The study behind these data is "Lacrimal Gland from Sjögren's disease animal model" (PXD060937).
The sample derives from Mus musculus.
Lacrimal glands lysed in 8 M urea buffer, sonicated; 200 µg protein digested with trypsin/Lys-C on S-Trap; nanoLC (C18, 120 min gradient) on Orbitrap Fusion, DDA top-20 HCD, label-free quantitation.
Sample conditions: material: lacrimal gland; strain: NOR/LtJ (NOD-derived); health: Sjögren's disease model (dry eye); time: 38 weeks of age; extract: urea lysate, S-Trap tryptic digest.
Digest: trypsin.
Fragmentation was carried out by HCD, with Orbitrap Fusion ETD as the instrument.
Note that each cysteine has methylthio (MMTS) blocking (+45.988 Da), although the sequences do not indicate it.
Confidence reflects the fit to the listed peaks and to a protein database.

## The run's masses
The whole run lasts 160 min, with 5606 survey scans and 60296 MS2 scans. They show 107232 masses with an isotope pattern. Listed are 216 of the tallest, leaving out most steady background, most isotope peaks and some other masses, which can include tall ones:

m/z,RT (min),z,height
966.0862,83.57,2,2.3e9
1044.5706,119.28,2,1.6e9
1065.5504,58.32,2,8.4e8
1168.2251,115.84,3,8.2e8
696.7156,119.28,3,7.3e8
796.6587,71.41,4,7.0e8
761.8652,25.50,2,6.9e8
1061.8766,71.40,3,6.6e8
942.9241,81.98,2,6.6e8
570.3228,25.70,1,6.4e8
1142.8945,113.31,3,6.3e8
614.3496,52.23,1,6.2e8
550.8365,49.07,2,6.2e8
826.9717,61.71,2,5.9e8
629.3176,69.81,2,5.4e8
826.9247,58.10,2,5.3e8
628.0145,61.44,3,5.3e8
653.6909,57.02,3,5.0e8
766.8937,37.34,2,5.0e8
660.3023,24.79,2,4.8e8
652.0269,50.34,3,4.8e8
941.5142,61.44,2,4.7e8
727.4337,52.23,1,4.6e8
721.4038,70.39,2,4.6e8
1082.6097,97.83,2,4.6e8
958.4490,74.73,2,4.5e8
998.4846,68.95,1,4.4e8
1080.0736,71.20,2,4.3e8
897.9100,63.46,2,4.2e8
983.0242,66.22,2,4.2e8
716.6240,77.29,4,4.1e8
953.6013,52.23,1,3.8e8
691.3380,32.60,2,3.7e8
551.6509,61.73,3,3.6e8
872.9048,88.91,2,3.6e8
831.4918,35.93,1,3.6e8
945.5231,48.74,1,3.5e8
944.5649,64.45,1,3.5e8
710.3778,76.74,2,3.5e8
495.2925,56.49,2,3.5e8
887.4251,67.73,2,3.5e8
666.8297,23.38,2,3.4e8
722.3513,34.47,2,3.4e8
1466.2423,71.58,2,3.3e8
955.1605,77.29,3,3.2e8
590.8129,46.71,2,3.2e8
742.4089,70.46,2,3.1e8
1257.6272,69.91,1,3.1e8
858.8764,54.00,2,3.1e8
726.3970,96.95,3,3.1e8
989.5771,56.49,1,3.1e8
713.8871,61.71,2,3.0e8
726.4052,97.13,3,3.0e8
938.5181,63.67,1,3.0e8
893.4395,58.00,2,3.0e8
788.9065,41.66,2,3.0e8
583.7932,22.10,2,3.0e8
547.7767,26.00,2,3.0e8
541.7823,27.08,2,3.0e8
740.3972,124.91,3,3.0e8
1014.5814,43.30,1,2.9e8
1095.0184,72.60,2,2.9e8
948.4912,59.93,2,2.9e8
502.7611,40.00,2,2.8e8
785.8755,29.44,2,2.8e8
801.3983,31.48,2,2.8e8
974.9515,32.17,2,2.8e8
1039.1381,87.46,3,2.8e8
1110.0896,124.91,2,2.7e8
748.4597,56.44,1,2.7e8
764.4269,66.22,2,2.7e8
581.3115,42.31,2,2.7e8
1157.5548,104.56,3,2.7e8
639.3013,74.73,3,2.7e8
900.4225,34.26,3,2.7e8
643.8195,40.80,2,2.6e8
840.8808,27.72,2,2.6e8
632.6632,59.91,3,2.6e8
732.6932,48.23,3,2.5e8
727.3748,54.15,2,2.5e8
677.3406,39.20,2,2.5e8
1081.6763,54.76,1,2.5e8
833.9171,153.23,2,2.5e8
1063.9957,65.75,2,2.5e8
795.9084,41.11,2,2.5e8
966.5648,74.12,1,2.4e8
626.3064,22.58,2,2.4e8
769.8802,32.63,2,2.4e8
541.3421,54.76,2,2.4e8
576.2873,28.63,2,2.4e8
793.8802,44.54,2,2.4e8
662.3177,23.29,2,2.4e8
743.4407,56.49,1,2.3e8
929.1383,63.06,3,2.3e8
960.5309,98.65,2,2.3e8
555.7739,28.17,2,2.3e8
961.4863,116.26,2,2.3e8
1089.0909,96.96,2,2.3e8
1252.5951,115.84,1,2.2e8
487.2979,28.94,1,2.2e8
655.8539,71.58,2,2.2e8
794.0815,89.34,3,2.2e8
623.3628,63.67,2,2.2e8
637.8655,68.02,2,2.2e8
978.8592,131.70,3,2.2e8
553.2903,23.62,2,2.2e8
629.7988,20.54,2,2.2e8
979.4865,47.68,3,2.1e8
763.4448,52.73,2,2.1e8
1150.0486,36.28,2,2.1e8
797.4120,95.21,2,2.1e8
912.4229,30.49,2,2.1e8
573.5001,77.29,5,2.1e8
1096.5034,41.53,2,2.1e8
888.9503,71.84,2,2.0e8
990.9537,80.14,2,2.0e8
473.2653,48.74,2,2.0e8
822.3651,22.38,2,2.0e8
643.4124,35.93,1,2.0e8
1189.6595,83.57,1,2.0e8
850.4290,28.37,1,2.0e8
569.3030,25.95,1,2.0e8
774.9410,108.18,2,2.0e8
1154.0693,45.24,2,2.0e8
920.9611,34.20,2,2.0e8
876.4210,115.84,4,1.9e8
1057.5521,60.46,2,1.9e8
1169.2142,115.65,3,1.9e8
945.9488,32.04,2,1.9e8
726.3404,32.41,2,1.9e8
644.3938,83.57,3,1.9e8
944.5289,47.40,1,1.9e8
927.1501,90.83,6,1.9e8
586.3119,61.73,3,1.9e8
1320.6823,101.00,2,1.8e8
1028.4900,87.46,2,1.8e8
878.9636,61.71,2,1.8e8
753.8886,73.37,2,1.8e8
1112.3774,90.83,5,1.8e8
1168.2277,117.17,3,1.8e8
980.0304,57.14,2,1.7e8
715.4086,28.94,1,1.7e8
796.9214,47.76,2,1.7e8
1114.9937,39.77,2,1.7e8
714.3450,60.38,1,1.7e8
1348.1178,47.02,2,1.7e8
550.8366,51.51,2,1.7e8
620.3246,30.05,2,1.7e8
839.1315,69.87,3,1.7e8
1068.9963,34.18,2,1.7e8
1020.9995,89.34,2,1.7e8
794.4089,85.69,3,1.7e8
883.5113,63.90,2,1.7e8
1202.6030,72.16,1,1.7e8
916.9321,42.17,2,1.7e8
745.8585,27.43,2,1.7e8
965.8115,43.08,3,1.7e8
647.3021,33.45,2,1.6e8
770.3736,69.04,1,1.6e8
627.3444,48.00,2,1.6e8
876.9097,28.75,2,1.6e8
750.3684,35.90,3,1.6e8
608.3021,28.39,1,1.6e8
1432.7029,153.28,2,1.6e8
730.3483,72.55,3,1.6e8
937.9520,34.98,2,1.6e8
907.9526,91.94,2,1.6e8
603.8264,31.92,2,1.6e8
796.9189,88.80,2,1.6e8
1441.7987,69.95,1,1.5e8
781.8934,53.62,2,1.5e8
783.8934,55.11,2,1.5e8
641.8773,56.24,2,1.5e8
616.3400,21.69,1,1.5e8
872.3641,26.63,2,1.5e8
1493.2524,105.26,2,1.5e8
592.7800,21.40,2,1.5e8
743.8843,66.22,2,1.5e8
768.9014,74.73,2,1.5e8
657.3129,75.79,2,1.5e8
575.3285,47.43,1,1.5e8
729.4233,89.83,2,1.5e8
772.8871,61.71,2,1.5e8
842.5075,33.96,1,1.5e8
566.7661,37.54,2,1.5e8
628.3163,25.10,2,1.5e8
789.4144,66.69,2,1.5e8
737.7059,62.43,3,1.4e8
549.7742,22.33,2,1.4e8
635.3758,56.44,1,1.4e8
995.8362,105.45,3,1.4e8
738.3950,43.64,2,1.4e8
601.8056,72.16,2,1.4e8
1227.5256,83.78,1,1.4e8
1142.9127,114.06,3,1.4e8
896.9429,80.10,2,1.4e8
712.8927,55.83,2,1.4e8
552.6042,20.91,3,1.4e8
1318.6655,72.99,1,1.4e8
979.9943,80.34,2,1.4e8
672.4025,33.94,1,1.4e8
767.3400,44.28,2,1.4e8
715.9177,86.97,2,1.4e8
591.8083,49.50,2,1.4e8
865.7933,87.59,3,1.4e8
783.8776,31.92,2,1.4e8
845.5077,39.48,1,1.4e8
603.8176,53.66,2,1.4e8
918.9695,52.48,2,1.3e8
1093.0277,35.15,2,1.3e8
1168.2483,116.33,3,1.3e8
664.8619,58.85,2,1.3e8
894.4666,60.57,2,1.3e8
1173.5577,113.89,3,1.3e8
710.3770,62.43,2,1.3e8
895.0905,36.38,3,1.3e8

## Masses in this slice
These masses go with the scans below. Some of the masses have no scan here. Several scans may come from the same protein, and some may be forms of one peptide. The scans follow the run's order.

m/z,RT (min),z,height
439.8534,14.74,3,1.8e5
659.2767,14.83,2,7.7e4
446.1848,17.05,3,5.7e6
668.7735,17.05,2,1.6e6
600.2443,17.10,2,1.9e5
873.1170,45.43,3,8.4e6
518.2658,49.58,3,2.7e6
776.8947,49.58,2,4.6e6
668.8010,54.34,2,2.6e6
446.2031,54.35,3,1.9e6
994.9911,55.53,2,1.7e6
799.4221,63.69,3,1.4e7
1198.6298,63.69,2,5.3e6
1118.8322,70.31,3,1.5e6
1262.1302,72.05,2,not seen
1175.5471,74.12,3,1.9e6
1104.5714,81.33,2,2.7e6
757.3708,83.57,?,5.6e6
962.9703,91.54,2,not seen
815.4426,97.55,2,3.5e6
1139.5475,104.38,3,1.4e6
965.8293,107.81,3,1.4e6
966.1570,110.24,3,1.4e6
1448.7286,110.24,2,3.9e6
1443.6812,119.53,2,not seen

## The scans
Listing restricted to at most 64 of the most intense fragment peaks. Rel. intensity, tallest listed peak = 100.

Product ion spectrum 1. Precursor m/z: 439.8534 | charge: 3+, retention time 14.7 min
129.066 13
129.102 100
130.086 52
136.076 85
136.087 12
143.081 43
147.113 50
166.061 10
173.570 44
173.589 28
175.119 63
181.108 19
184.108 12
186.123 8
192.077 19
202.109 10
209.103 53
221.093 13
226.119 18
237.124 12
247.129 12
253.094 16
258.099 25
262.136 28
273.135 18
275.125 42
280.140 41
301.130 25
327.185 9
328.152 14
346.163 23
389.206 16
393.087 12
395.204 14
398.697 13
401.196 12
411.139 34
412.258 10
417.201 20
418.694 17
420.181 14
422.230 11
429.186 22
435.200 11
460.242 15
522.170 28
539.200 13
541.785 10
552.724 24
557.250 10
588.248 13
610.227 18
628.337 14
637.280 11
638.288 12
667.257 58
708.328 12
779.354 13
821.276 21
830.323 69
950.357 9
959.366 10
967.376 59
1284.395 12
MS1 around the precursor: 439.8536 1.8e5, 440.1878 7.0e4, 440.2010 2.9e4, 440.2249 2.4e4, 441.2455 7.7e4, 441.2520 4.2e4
Explained peaks: y1+ at 147.113; y2+ at 262.136; y3+ at 411.139; y4+ at 539.200; y5+ at 610.227; y6+ at 667.257; y7+ at 830.323; y8+ at 967.376; y9++ at 552.724; y10++ at 588.248; b2+ at 143.081; b7+ at 708.328; b8+ at 779.354; y1-H2O+ at 129.102; y1-NH3+ at 130.086; y4-NH3+ at 522.170; y8-NH3+ at 950.357; a3+ at 186.123; internal AAH at 280.140; internal AHH at 346.163; internal AAHH at 417.201; Y immonium at 136.076
Proposed peptide: AAAHHYGAQCDK [high]
From: NADH dehydrogenase [ubiquinone] 1 alpha subcomplex subunit 8 (Ndufa8, Q9DCJ5)

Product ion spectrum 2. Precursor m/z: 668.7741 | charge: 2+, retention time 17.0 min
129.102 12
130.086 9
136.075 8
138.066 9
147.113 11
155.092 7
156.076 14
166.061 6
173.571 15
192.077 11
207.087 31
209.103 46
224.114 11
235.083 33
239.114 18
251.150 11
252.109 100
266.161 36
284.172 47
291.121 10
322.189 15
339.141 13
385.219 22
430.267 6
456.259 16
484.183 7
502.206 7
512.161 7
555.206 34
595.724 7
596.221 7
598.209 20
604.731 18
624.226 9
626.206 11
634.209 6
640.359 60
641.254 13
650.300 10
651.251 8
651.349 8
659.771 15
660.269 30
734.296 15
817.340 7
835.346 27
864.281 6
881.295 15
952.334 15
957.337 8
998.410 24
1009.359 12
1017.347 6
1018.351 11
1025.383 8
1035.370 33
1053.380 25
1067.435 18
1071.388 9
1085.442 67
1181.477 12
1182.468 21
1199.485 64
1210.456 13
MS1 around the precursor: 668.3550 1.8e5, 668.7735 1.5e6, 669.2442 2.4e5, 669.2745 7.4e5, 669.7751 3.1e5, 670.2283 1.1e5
Explained peaks: y1+ at 147.113; y2+ at 284.172; y3+ at 385.219; y4+ at 456.259; y6+ at 734.296; y7+ at 835.346; y8+ at 998.410; y9+ at 1085.442; y10+ at 1199.485; b2+ at 252.109; b3+ at 339.141; b4+ at 502.206; b7+ at 881.295; b8+ at 952.334; b9+ at 1053.380; b10++ at 595.724; y1-H2O+ at 129.102; y1-NH3+ at 130.086; y2-H2O+ at 266.161; y7-H2O+ at 817.340; y9-H2O+ at 1067.435; y10-H2O+ at 1181.477; y10-NH3+ at 1182.468; b2-NH3+ at 235.083; b9-H2O+ at 1035.370; a2+ at 224.114; a9+ at 1025.383; parent-H2O++ at 659.771; parent-NH3++ at 660.269; internal TH at 239.114; Y immonium at 136.075; b10++ M+1 at 596.221
Proposed peptide: HNSYTCEATHK [high]
From: Immunoglobulin kappa constant (Igkc, P01837)

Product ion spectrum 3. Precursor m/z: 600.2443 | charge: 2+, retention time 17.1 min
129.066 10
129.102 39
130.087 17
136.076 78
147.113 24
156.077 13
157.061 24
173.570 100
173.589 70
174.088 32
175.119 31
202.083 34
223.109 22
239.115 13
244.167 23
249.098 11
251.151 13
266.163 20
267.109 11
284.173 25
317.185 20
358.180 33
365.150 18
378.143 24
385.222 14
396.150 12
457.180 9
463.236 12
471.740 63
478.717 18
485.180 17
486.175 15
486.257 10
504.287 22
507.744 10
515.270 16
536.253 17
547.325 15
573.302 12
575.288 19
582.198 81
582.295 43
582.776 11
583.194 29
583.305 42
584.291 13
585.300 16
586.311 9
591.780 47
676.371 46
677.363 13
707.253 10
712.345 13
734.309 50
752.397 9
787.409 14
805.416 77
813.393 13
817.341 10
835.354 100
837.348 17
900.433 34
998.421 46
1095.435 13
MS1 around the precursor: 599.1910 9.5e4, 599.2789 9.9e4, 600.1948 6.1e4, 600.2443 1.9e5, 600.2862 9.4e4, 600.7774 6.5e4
Relative to scan 2, this peptide measures about 137.06 Da lighter. Recurring here: that scan's y1+, y2+, y3+, y6+, y7+ and y8+. Shifted by that mass: scan 2's b3+ to 202.083 (b2+ here), b4+ to 365.150 (b3+ here).
Explained peaks: y1+ at 147.113; y2+ at 284.173; y3+ at 385.222; y5+ at 585.300; y6+ at 734.309; y7+ at 835.354; y8+ at 998.421; b2+ at 202.083; b3+ at 365.150; y1-H2O+ at 129.102; y1-NH3+ at 130.087; y2-H2O+ at 266.163; y7-H2O+ at 817.341; a2+ at 174.088; Y immonium at 136.076
Proposed peptide: NSYTCEATHK [high]
From: Immunoglobulin kappa constant (Igkc, P01837)

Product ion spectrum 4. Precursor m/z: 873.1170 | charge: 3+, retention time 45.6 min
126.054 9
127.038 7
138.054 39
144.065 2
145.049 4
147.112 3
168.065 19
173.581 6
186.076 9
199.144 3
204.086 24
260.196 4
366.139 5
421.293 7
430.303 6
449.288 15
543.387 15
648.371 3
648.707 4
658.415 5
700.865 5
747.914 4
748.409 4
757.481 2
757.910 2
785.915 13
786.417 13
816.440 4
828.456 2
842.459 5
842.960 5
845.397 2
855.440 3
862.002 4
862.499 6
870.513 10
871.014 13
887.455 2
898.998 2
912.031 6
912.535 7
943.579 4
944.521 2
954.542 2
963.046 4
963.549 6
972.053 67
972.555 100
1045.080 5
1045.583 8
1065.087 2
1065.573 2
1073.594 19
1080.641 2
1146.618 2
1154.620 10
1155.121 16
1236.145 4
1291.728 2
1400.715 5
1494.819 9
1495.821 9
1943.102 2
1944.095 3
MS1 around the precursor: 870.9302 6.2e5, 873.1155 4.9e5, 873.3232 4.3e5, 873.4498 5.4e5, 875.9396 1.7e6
Explained peaks: y1+ at 147.112; y2+ at 260.196; y4+ at 430.303; y5+ at 543.387; y6+ at 658.415; y7+ at 757.481; y9+ at 943.579; y10+ at 1080.641; y12+ at 1291.728; b2+ at 199.144; b4+ at 449.288; b10-NH3+ at 1065.573; a4+ at 421.293; HexNAc fragment at 138.054; HexNAc fragment at 144.065; HexNAc-2H2O at 168.065; HexNAc-H2O at 186.076; HexNAc at 204.086; HexHexNAc at 366.139; Y1+++ at 648.371; Y0++ at 870.513; Y1++ at 972.053; Y1+Fuc++ at 1045.080; Y2++ at 1073.594; Y2+Fuc++ at 1146.618; Y3++ at 1154.620; Y1+ at 1943.102; Y1+++ M+1 at 648.707; Y0++ M+1 at 871.014; Y1++ M+1 at 972.555; Y1+Fuc++ M+1 at 1045.583; Y3++ M+1 at 1155.121; Y1+ M+1 at 1944.095
Proposed peptide: VVLHPN(HexNAc2Hex2Fuc1)HSVVDIGLIK isolated at M+1 [fairly high]
From: Haptoglobin (Hp, Q61646)

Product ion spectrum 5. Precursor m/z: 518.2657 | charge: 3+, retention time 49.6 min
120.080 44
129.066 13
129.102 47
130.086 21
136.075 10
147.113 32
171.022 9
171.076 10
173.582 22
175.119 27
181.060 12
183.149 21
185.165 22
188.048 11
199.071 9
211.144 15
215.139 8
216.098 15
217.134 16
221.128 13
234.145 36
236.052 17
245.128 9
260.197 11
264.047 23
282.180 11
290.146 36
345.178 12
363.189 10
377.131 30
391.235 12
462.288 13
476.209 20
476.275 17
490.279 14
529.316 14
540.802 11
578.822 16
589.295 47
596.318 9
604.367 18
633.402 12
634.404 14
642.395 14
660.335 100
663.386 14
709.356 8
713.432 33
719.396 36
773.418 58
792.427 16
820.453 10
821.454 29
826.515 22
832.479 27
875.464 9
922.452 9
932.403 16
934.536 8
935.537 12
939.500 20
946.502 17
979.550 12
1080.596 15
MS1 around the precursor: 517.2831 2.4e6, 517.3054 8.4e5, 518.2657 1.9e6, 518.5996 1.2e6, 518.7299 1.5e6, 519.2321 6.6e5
Explained peaks: y1+ at 147.113; y2+ at 234.145; y3+ at 363.189; y4+ at 476.275; y5+ at 604.367; y6+ at 719.396; y7+ at 832.479; y8+ at 979.550; y8++ at 490.279; y9+ at 1080.596; y9++ at 540.802; b2+ at 216.098; b11++ at 660.335; y1-H2O+ at 129.102; y1-NH3+ at 130.086; y3-H2O+ at 345.178; y3-NH3++ at 173.582; y10-H2O++ at 596.318; b2-NH3+ at 199.071; b8-NH3+ at 932.403; F immonium at 120.080
Proposed peptide: TNQETFLDKIESK [high]
From: Exocrine gland secreted peptide 6 (Esp6, A0A3B2WD20)
Further peaks fit a co-eluting peptide: NCLALADDR, charge 2, m/z 518.73; its peaks: y1+ at 175.119; b2+ at 264.047; y2+ at 290.146; b3+ at 377.131; y4+ at 476.209; y5+ at 589.295; y7+ at 773.418

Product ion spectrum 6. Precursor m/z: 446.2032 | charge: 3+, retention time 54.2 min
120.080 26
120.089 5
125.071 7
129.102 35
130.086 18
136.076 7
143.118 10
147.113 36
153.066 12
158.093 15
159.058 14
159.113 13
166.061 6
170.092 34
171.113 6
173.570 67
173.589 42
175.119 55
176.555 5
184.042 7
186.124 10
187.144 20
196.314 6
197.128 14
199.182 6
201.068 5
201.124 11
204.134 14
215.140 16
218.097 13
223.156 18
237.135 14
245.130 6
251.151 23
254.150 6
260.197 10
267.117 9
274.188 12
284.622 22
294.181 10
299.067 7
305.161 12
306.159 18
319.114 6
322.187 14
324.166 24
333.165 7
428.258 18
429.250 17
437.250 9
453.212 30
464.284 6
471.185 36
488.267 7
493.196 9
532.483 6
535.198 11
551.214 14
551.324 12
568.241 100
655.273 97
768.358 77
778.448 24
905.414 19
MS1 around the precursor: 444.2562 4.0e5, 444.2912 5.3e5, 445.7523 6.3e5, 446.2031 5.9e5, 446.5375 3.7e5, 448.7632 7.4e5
Explained peaks: y1+ at 175.119; y2+ at 322.187; y3+ at 471.185; y4+ at 568.241; y4++ at 284.622; y5+ at 655.273; y6+ at 768.358; y7+ at 905.414; y7++ at 453.212; y1-NH3+ at 158.093; y2-NH3+ at 305.161; y4-NH3+ at 551.214; a2+ at 218.097; internal LS at 201.124; internal HL-CO at 223.156; internal VH at 237.135; internal HL at 251.151; internal SVH-H2O at 306.159; internal SVH at 324.166; internal SVHL at 437.250; F immonium at 120.080
Proposed peptide: NMSVHLSPCFR [high]
From: Small ribosomal subunit protein uS17 (Rps11, P62281)

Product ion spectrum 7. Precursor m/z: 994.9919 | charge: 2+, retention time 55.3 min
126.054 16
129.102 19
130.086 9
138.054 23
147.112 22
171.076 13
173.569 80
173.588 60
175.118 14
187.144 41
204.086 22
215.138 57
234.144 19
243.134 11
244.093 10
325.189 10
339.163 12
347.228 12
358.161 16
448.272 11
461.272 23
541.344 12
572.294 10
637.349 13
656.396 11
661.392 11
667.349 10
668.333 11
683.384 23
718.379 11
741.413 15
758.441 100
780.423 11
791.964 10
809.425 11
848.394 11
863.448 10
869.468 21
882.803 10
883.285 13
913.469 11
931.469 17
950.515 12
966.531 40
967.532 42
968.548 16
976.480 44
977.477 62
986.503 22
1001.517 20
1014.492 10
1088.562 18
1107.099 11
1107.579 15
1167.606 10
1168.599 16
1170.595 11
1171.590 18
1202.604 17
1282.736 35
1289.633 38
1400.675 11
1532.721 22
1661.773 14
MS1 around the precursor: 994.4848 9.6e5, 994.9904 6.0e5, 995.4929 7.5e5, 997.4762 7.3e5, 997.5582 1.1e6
Explained peaks: y1+ at 147.112; y2+ at 234.144; y3+ at 347.228; y4+ at 461.272; y6+ at 661.392; y7+ at 758.441; y9+ at 1001.517; y10+ at 1088.562; y11+ at 1202.604; y12+ at 1289.633; y14+ at 1532.721; y15+ at 1661.773; b2+ at 215.138; b5+ at 572.294; y1-H2O+ at 129.102; y1-NH3+ at 130.086; y7-NH3+ at 741.413; y8-NH3+ at 869.468; y13-NH3+ at 1400.675; a2+ at 187.144; internal LED at 358.161
Proposed peptide: TLLEDQSNSDQPSLNLSK [high]
From: Exocrine gland secreted peptide 6 (Esp6, A0A3B2WD20)

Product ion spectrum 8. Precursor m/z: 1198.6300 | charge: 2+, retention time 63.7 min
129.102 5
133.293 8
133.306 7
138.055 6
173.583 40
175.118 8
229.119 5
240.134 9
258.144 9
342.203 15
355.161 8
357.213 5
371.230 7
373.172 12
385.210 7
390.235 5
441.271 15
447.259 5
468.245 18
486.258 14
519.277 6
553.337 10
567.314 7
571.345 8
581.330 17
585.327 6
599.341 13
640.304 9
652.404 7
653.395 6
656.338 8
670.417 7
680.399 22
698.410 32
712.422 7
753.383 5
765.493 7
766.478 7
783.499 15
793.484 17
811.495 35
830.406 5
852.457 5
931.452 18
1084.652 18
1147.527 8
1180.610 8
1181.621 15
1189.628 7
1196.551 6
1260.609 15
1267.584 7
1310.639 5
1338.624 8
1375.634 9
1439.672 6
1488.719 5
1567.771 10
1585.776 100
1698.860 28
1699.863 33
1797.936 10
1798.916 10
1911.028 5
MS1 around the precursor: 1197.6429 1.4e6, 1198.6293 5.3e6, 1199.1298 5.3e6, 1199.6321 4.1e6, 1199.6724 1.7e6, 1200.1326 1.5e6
Explained peaks: y4+ at 390.235; y5+ at 519.277; y6+ at 656.338; y8+ at 830.406; y9+ at 931.452; y11+ at 1147.527; y12+ at 1260.609; y13+ at 1375.634; y14+ at 1488.719; y15+ at 1585.776; y16+ at 1698.860; y17+ at 1797.936; y18+ at 1911.028; b2+ at 258.144; b3+ at 373.172; b4+ at 486.258; b5+ at 599.341; b6+ at 698.410; b7+ at 811.495; y1-H2O+ at 129.102; y15-H2O+ at 1567.771; b2-H2O+ at 240.134; b3-H2O+ at 355.161; b4-H2O+ at 468.245; b5-H2O+ at 581.330; b6-H2O+ at 680.399; b7-H2O+ at 793.484; a5+ at 571.345; a6+ at 670.417; a7+ at 783.499; parent-H2O++ at 1189.628; internal DI at 229.119; internal DIL at 342.203; internal KDI at 357.213; internal DILV at 441.271; y16+ M+1 at 1699.863
Proposed peptide: EKDILVLPLDLTDTSSHEAATK [high]
From: Dehydrogenase/reductase SDR family member 7 (Dhrs7, Q9CXR1)

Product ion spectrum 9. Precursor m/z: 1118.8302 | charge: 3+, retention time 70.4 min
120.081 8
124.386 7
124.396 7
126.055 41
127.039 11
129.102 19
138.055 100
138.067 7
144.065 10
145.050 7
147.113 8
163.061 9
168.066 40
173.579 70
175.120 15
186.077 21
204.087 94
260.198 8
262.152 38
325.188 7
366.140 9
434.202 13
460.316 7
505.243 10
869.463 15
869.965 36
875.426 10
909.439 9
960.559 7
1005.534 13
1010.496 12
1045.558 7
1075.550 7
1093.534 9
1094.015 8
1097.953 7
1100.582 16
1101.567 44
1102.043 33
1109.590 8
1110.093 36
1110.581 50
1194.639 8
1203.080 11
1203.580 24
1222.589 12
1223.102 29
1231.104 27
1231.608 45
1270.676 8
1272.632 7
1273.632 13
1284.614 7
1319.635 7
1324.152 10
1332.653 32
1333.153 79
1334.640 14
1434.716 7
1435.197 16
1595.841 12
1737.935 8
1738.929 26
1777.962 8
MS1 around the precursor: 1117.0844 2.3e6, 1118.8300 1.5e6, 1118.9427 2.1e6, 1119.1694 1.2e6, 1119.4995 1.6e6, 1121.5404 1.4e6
Explained peaks: nothing assigned
Proposed peptide: no reliable match

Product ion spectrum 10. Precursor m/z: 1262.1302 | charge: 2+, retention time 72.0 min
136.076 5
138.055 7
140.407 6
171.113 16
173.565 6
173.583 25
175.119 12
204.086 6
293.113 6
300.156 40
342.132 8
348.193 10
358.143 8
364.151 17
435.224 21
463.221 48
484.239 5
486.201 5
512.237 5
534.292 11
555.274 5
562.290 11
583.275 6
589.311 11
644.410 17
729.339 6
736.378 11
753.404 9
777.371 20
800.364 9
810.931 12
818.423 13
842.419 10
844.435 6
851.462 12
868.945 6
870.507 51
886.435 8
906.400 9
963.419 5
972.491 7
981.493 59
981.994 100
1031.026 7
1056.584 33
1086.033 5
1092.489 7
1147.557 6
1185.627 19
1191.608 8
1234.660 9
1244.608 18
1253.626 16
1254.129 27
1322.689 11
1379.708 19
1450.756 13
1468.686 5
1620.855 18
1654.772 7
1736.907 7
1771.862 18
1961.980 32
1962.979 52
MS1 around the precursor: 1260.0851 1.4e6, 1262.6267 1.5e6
Explained peaks: y1+ at 175.119; y6+ at 644.410; y8+ at 870.507; y9+ at 1056.584; y10+ at 1185.627; y11+ at 1322.689; y12+ at 1379.708; y13+ at 1450.756; y15+ at 1620.855; y15++ at 810.931; y18+ at 1961.980; y18++ at 981.493; y19++ at 1031.026; b2+ at 171.113; b3+ at 300.156; b4+ at 463.221; b5+ at 562.290; y18-H2O++ at 972.491; a4+ at 435.224; a5+ at 534.292; parent-NH3++ at 1253.626; internal EY at 293.113; internal PED at 342.132; internal AEY at 364.151; internal PEGSL at 484.239; internal PEDGL at 512.237; internal PEDGLA at 583.275; Y immonium at 136.076; y18++ M+1 at 981.994; parent-NH3++ M+1 at 1254.129; y18+ M+1 at 1962.979
Proposed peptide: VAEYVPEDGLAGHEWPEGSLVLR [high]
From: Exocrine gland secreted peptide 6 (Esp6, A0A3B2WD20)

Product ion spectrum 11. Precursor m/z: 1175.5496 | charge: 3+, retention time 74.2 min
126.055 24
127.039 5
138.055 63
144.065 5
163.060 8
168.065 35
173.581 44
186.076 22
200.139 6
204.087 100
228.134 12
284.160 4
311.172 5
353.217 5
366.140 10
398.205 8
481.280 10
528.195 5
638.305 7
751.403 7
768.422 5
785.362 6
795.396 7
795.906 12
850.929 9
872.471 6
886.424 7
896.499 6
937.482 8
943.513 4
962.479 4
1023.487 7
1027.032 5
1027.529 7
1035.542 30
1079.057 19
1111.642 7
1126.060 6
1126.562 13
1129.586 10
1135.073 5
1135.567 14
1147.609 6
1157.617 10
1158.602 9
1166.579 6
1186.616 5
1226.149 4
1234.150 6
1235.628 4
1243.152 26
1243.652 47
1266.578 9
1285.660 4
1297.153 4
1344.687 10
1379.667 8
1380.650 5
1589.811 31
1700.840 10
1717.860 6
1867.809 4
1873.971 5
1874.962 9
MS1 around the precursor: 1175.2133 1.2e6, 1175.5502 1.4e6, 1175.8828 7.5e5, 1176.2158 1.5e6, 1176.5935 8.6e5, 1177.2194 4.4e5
Explained peaks: y6+ at 638.305; y7+ at 785.362; y8+ at 886.424; y9+ at 1023.487; y11+ at 1266.578; y12+ at 1379.667; y14+ at 1589.811; y14++ at 795.396; y15+ at 1717.860; y17++ at 937.482; y19++ at 1035.542; y20++ at 1079.057; y21++ at 1129.586; b2+ at 228.134; b8+ at 768.422; b9+ at 896.499; y15-NH3+ at 1700.840; y19-NH3++ at 1027.032; b3-H2O+ at 311.172; b4-H2O+ at 398.205; b8-NH3+ at 751.403; a2+ at 200.139; HexNAc fragment at 138.055; HexNAc fragment at 144.065; HexNAc-2H2O at 168.065; HexNAc-H2O at 186.076; HexNAc at 204.087; HexHexNAc at 366.140; Hex2HexNAc at 528.195; Y0++ at 1243.152; Y1++ at 1344.687; internal PVGVQ at 481.280; y19-NH3++ M+1 at 1027.529; Y0++ M+1 at 1243.652
Proposed peptide: NLTSPVGVQPILNEHTFCAGLTK with an N-glycan of about 1038 Da, composition not settled, taking the precursor as the M+1 isotope peak [fairly high]
From: Haptoglobin (Hp, Q61646)

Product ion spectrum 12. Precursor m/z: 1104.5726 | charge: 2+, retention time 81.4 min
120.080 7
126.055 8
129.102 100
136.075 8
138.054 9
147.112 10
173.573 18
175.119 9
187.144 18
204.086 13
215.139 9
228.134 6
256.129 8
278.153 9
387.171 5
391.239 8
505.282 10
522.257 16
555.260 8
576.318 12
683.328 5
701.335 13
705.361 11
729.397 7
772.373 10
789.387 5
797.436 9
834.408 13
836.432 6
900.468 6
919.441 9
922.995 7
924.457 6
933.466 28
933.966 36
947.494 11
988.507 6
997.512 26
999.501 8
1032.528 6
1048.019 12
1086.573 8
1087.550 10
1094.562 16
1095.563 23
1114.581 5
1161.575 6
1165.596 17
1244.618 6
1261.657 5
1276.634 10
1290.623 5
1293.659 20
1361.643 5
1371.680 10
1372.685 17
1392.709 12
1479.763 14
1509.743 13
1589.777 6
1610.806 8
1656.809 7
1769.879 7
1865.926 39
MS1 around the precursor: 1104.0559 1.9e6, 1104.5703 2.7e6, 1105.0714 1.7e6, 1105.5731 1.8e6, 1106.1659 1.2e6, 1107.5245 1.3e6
Explained peaks: y1+ at 147.112; y2+ at 278.153; y3+ at 391.239; y4+ at 505.282; y5+ at 576.318; y6+ at 705.361; y7+ at 834.408; y8+ at 947.494; y9+ at 1094.562; y10+ at 1165.596; y11+ at 1293.659; y12+ at 1392.709; y13+ at 1479.763; y14+ at 1610.806; y17+ at 1865.926; y17++ at 933.466; y18++ at 997.512; b2+ at 215.139; b7+ at 729.397; b11+ at 1114.581; b12+ at 1261.657; y1-H2O+ at 129.102; y11-NH3+ at 1276.634; y17-H2O++ at 924.457; y18-H2O++ at 988.507; b12-NH3+ at 1244.618; b17-H2O++ at 900.468; a2+ at 187.144; parent-H2O++ at 1095.563; internal VQ at 228.134; internal PGT at 256.129; internal PGTM at 387.171; F immonium at 120.080; y17++ M+1 at 933.966
Proposed peptide: TLKPGTMSVQAFLEEANLMK [high]
From: Tyrosine-protein kinase Lyn (Lyn, P25911)

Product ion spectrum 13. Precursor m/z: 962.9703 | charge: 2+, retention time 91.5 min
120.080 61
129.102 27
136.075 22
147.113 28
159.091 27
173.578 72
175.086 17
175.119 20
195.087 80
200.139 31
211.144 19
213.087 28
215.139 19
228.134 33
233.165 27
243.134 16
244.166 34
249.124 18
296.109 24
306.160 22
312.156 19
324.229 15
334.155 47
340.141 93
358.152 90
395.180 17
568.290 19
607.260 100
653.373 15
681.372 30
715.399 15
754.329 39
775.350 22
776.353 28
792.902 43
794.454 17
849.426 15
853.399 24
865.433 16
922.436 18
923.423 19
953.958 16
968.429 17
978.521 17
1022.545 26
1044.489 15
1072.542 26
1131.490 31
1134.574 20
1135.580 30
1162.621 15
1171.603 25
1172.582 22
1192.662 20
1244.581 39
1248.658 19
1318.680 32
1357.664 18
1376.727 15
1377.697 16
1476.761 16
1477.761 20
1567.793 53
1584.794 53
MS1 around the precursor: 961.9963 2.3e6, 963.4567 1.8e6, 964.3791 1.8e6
Explained peaks: y1+ at 147.113; y2+ at 296.109; y3+ at 395.180; y5+ at 607.260; y6+ at 754.329; y7+ at 853.399; y8+ at 968.429; y9+ at 1131.490; y10+ at 1244.581; y11+ at 1357.664; y13+ at 1567.793; b2+ at 195.087; b3+ at 358.152; b5+ at 568.290; b6+ at 681.372; b7+ at 794.454; b9+ at 1072.542; b10+ at 1171.603; b11+ at 1318.680; y1-H2O+ at 129.102; b3-H2O+ at 340.141; parent-H2O++ at 953.958; internal PL at 211.144; internal PD at 213.087; internal PDV at 312.156; internal PLI at 324.229; internal PLILYD at 715.399; F immonium at 120.080; Y immonium at 136.075
Proposed peptide: HGYPLILYDVFPDVCK [high]
From: 3-hydroxyisobutyrate dehydrogenase, mitochondrial (Hibadh, Q99L13)

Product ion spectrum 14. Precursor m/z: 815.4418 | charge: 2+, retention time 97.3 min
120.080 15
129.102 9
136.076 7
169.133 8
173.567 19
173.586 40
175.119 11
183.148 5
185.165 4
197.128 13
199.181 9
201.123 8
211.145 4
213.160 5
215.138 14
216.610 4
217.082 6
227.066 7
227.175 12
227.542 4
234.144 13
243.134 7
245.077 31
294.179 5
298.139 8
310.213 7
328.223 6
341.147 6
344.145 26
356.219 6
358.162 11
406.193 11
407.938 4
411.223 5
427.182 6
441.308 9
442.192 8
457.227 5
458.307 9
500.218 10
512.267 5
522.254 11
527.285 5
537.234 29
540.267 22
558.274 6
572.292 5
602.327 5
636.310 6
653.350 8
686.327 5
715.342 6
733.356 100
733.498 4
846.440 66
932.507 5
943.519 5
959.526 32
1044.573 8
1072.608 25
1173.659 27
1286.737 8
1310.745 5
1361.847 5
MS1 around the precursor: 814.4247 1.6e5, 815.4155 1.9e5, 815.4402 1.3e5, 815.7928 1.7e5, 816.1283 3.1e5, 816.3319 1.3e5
Explained peaks: y2+ at 234.144; y4+ at 406.193; y5+ at 537.234; y7+ at 733.356; y8+ at 846.440; y9+ at 959.526; y10+ at 1072.608; y11+ at 1173.659; y12+ at 1286.737; b2+ at 245.077; b3+ at 344.145; b4+ at 457.227; b5+ at 558.274; y1-H2O+ at 129.102; y7-H2O+ at 715.342; b2-H2O+ at 227.066; b5-H2O+ at 540.267; b6-H2O+ at 653.350; a2+ at 217.082; internal PV-CO at 169.133; internal LP-CO at 183.148; internal VL-CO at 185.165; internal PV at 197.128; internal LL-CO at 199.181; internal LP at 211.145; internal VL at 213.160; internal LT at 215.138; internal LL at 227.175; internal LPV at 310.213; internal LTL at 328.223; internal LTLL at 441.308; internal PVMGD at 500.218
Proposed peptide: EDVLTLLLPVMGDSK [high]
From: 26S proteasome non-ATPase regulatory subunit 2 (Psmd2, Q8VDM4)

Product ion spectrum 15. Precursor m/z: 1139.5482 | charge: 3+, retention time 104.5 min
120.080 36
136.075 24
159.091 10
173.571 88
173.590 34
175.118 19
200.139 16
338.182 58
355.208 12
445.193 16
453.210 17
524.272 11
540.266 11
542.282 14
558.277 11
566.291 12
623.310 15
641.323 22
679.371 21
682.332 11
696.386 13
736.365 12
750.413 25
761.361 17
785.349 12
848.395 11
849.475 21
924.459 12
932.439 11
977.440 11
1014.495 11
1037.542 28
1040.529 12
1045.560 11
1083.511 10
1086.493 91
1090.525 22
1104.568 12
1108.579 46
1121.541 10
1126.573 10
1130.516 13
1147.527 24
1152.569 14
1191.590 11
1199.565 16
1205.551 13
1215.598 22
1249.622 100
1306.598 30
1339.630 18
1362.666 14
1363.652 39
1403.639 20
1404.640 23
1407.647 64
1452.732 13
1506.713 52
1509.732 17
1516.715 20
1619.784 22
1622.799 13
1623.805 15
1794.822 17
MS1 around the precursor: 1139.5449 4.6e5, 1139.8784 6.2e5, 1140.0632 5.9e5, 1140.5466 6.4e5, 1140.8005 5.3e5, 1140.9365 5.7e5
Explained peaks: y1+ at 175.118; y2+ at 338.182; y3+ at 453.210; y4+ at 566.291; y5+ at 679.371; y6+ at 750.413; y7+ at 849.475; y9+ at 1037.542; y10+ at 1152.569; y11+ at 1249.622; y12+ at 1363.652; y12++ at 682.332; y16+ at 1794.822; b6+ at 696.386; b8+ at 924.459; b10+ at 1215.598; b11+ at 1362.666; b12+ at 1509.732; b13+ at 1622.799; F immonium at 120.080; Y immonium at 136.075; b13+ M+1 at 1623.805
Proposed peptide: HILANFNNYQFFIGENMNPDGMVALLDYR [high]
From: Translationally-controlled tumor protein (Tpt1, P63028)

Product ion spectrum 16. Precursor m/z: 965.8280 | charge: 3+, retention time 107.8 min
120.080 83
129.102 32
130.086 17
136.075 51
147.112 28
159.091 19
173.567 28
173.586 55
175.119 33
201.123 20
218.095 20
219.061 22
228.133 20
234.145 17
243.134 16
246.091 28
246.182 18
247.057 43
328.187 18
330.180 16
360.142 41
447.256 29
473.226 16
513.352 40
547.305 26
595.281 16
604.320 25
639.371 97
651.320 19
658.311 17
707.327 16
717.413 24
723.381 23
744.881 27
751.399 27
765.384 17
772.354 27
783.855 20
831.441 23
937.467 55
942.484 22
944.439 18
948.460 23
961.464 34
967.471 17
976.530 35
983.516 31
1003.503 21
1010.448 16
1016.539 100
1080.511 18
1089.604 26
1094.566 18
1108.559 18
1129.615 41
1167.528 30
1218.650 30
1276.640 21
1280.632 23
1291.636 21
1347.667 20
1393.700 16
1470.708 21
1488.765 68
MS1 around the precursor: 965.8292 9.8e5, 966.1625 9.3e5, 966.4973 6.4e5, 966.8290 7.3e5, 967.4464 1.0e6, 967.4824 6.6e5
Explained peaks: y1+ at 147.112; y2+ at 246.182; y5+ at 547.305; y7+ at 717.413; y10+ at 1016.539; y11+ at 1129.615; y14+ at 1488.765; y14++ at 744.881; b9+ at 961.464; y1-H2O+ at 129.102; y1-NH3+ at 130.086; y9-NH3+ at 942.484; b9-NH3+ at 944.439; b12-NH3+ at 1291.636; internal PCI at 360.142; internal PCIL at 473.226; F immonium at 120.080; Y immonium at 136.075
Proposed peptide: GLYGINEDVFLSVPCILGQNGISDVVK [fairly high]
From: L-lactate dehydrogenase A chain (Ldha, P06151)

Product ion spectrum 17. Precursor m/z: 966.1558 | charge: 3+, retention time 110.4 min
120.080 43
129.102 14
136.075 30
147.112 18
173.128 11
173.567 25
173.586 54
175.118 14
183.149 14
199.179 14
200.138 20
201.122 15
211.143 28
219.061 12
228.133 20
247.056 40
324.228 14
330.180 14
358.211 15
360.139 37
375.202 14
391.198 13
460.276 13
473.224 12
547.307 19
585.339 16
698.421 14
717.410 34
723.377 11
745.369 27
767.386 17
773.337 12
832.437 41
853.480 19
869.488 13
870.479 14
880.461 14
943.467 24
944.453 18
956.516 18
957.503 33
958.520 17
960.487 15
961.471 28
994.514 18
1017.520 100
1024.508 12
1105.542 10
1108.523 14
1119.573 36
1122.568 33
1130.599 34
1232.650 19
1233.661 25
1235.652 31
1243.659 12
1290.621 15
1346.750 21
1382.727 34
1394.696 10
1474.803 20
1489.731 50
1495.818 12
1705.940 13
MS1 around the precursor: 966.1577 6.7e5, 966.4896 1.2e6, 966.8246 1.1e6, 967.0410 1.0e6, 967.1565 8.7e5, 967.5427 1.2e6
Relative to scan 16, the neutral mass is about 0.98 Da heavier. Recurring here: scan 16's y1+, y5+ and y7+. Moved by the same mass, divided by the ion's charge: scan 16's y10+ to 1017.520, y11+ to 1130.599, y14+ to 1489.731, y14++ to 745.369.
Explained peaks: y1+ at 147.112; y3++ at 173.128; y4+ at 460.276; y5+ at 547.307; y7+ at 717.410; y8+ at 832.437; y9+ at 960.487; y10+ at 1017.520; y11+ at 1130.599; y14+ at 1489.731; y14++ at 745.369; b4+ at 391.198; b10+ at 1108.523; y1-H2O+ at 129.102; b12-H2O+ at 1290.621; internal PCI at 360.139; internal PCIL at 473.224; F immonium at 120.080; Y immonium at 136.075
Proposed peptide: GLYGINEDVFLSVPCILGQN(deam)GISDVVK [high]
From: L-lactate dehydrogenase A chain (Ldha, P06151)

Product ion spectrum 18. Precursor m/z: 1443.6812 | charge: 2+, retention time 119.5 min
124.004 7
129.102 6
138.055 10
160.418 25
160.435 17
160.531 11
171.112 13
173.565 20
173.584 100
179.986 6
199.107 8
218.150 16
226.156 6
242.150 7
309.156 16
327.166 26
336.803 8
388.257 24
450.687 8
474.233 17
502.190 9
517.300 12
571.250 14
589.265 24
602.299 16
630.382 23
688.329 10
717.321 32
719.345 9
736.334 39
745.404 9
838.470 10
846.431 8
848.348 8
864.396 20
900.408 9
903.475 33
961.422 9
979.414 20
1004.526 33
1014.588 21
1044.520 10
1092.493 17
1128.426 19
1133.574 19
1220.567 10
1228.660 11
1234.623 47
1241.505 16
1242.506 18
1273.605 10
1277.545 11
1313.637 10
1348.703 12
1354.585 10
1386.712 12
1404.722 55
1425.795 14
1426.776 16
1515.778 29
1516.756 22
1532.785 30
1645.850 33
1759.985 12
Explained peaks: y2+ at 218.150; y4+ at 388.257; y5+ at 517.300; y6+ at 630.382; y7+ at 745.404; y9+ at 903.475; y10+ at 1004.526; y11+ at 1133.574; y12+ at 1234.623; y14+ at 1404.722; y15+ at 1532.785; y16+ at 1645.850; b5+ at 589.265; b6+ at 736.334; b7+ at 864.396; b8+ at 979.414; b9+ at 1128.426; b10+ at 1241.505; b11+ at 1354.585; y1-H2O+ at 129.102; y14-H2O+ at 1386.712; y15-NH3+ at 1515.778; b5-H2O+ at 571.250; b8-H2O+ at 961.422; internal GL at 171.112; internal PT at 199.107; internal IQ at 242.150; internal PTQ-H2O at 309.156; internal PTQ at 327.166; internal PTQF at 474.233; internal PTQFQ at 602.299; internal PTQFQD at 717.321; b10+ M+1 at 1242.506
Proposed peptide: FDPTQFQDCIIQGLTETGTDLEAVAK [high]
From: eIF5-mimic protein 2 (Bzw1, Q9CQC6)

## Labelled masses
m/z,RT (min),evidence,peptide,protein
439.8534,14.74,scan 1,AAAHHYGAQCDK,Ndufa8
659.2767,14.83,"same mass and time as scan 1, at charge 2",AAAHHYGAQCDK,Ndufa8
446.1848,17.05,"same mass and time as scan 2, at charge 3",HNSYTCEATHK,Igkc
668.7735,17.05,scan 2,HNSYTCEATHK,Igkc
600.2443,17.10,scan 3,NSYTCEATHK,Igkc
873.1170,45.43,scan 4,VVLHPN(HexNAc2Hex2Fuc1)HSVVDIGLIK isolated at M+1,Hp
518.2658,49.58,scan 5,TNQETFLDKIESK,Esp6
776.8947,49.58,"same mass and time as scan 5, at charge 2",TNQETFLDKIESK,Esp6
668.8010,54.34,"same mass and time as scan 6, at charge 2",NMSVHLSPCFR,Rps11
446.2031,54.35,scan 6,NMSVHLSPCFR,Rps11
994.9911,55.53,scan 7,TLLEDQSNSDQPSLNLSK,Esp6
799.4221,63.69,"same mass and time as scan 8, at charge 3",EKDILVLPLDLTDTSSHEAATK,Dhrs7
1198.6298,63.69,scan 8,EKDILVLPLDLTDTSSHEAATK,Dhrs7
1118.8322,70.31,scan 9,no label,-
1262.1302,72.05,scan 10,VAEYVPEDGLAGHEWPEGSLVLR,Esp6
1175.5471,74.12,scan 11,"NLTSPVGVQPILNEHTFCAGLTK, glycosylated (about 1038 Da of glycan, composition uncertain), taking the precursor as the M+1 isotope peak",Hp
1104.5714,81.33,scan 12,TLKPGTMSVQAFLEEANLMK,Lyn
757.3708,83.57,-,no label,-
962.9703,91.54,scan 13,HGYPLILYDVFPDVCK,Hibadh
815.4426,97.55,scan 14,EDVLTLLLPVMGDSK,Psmd2
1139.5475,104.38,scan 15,HILANFNNYQFFIGENMNPDGMVALLDYR,Tpt1
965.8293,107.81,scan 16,GLYGINEDVFLSVPCILGQNGISDVVK,Ldha
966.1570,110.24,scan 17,GLYGINEDVFLSVPCILGQN(deam)GISDVVK,Ldha
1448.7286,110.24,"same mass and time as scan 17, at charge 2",GLYGINEDVFLSVPCILGQN(deam)GISDVVK,Ldha
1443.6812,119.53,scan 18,FDPTQFQDCIIQGLTETGTDLEAVAK,Bzw1

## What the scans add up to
- Scans 2 and 3: 2 peptides of Immunoglobulin kappa constant (Igkc, P01837). These scans cover residues 82-92 of its 107 residues.
- Scans 4 and 11: 2 peptides of Haptoglobin (Hp, Q61646). These scans cover residues 177-192 and 264-286 of its 347 residues.
- Scans 5, 7 and 10: 3 peptides of Exocrine gland secreted peptide 6 (Esp6, A0A3B2WD20). These scans cover residues 60-72, 96-113 and 128-150 of its 156 residues.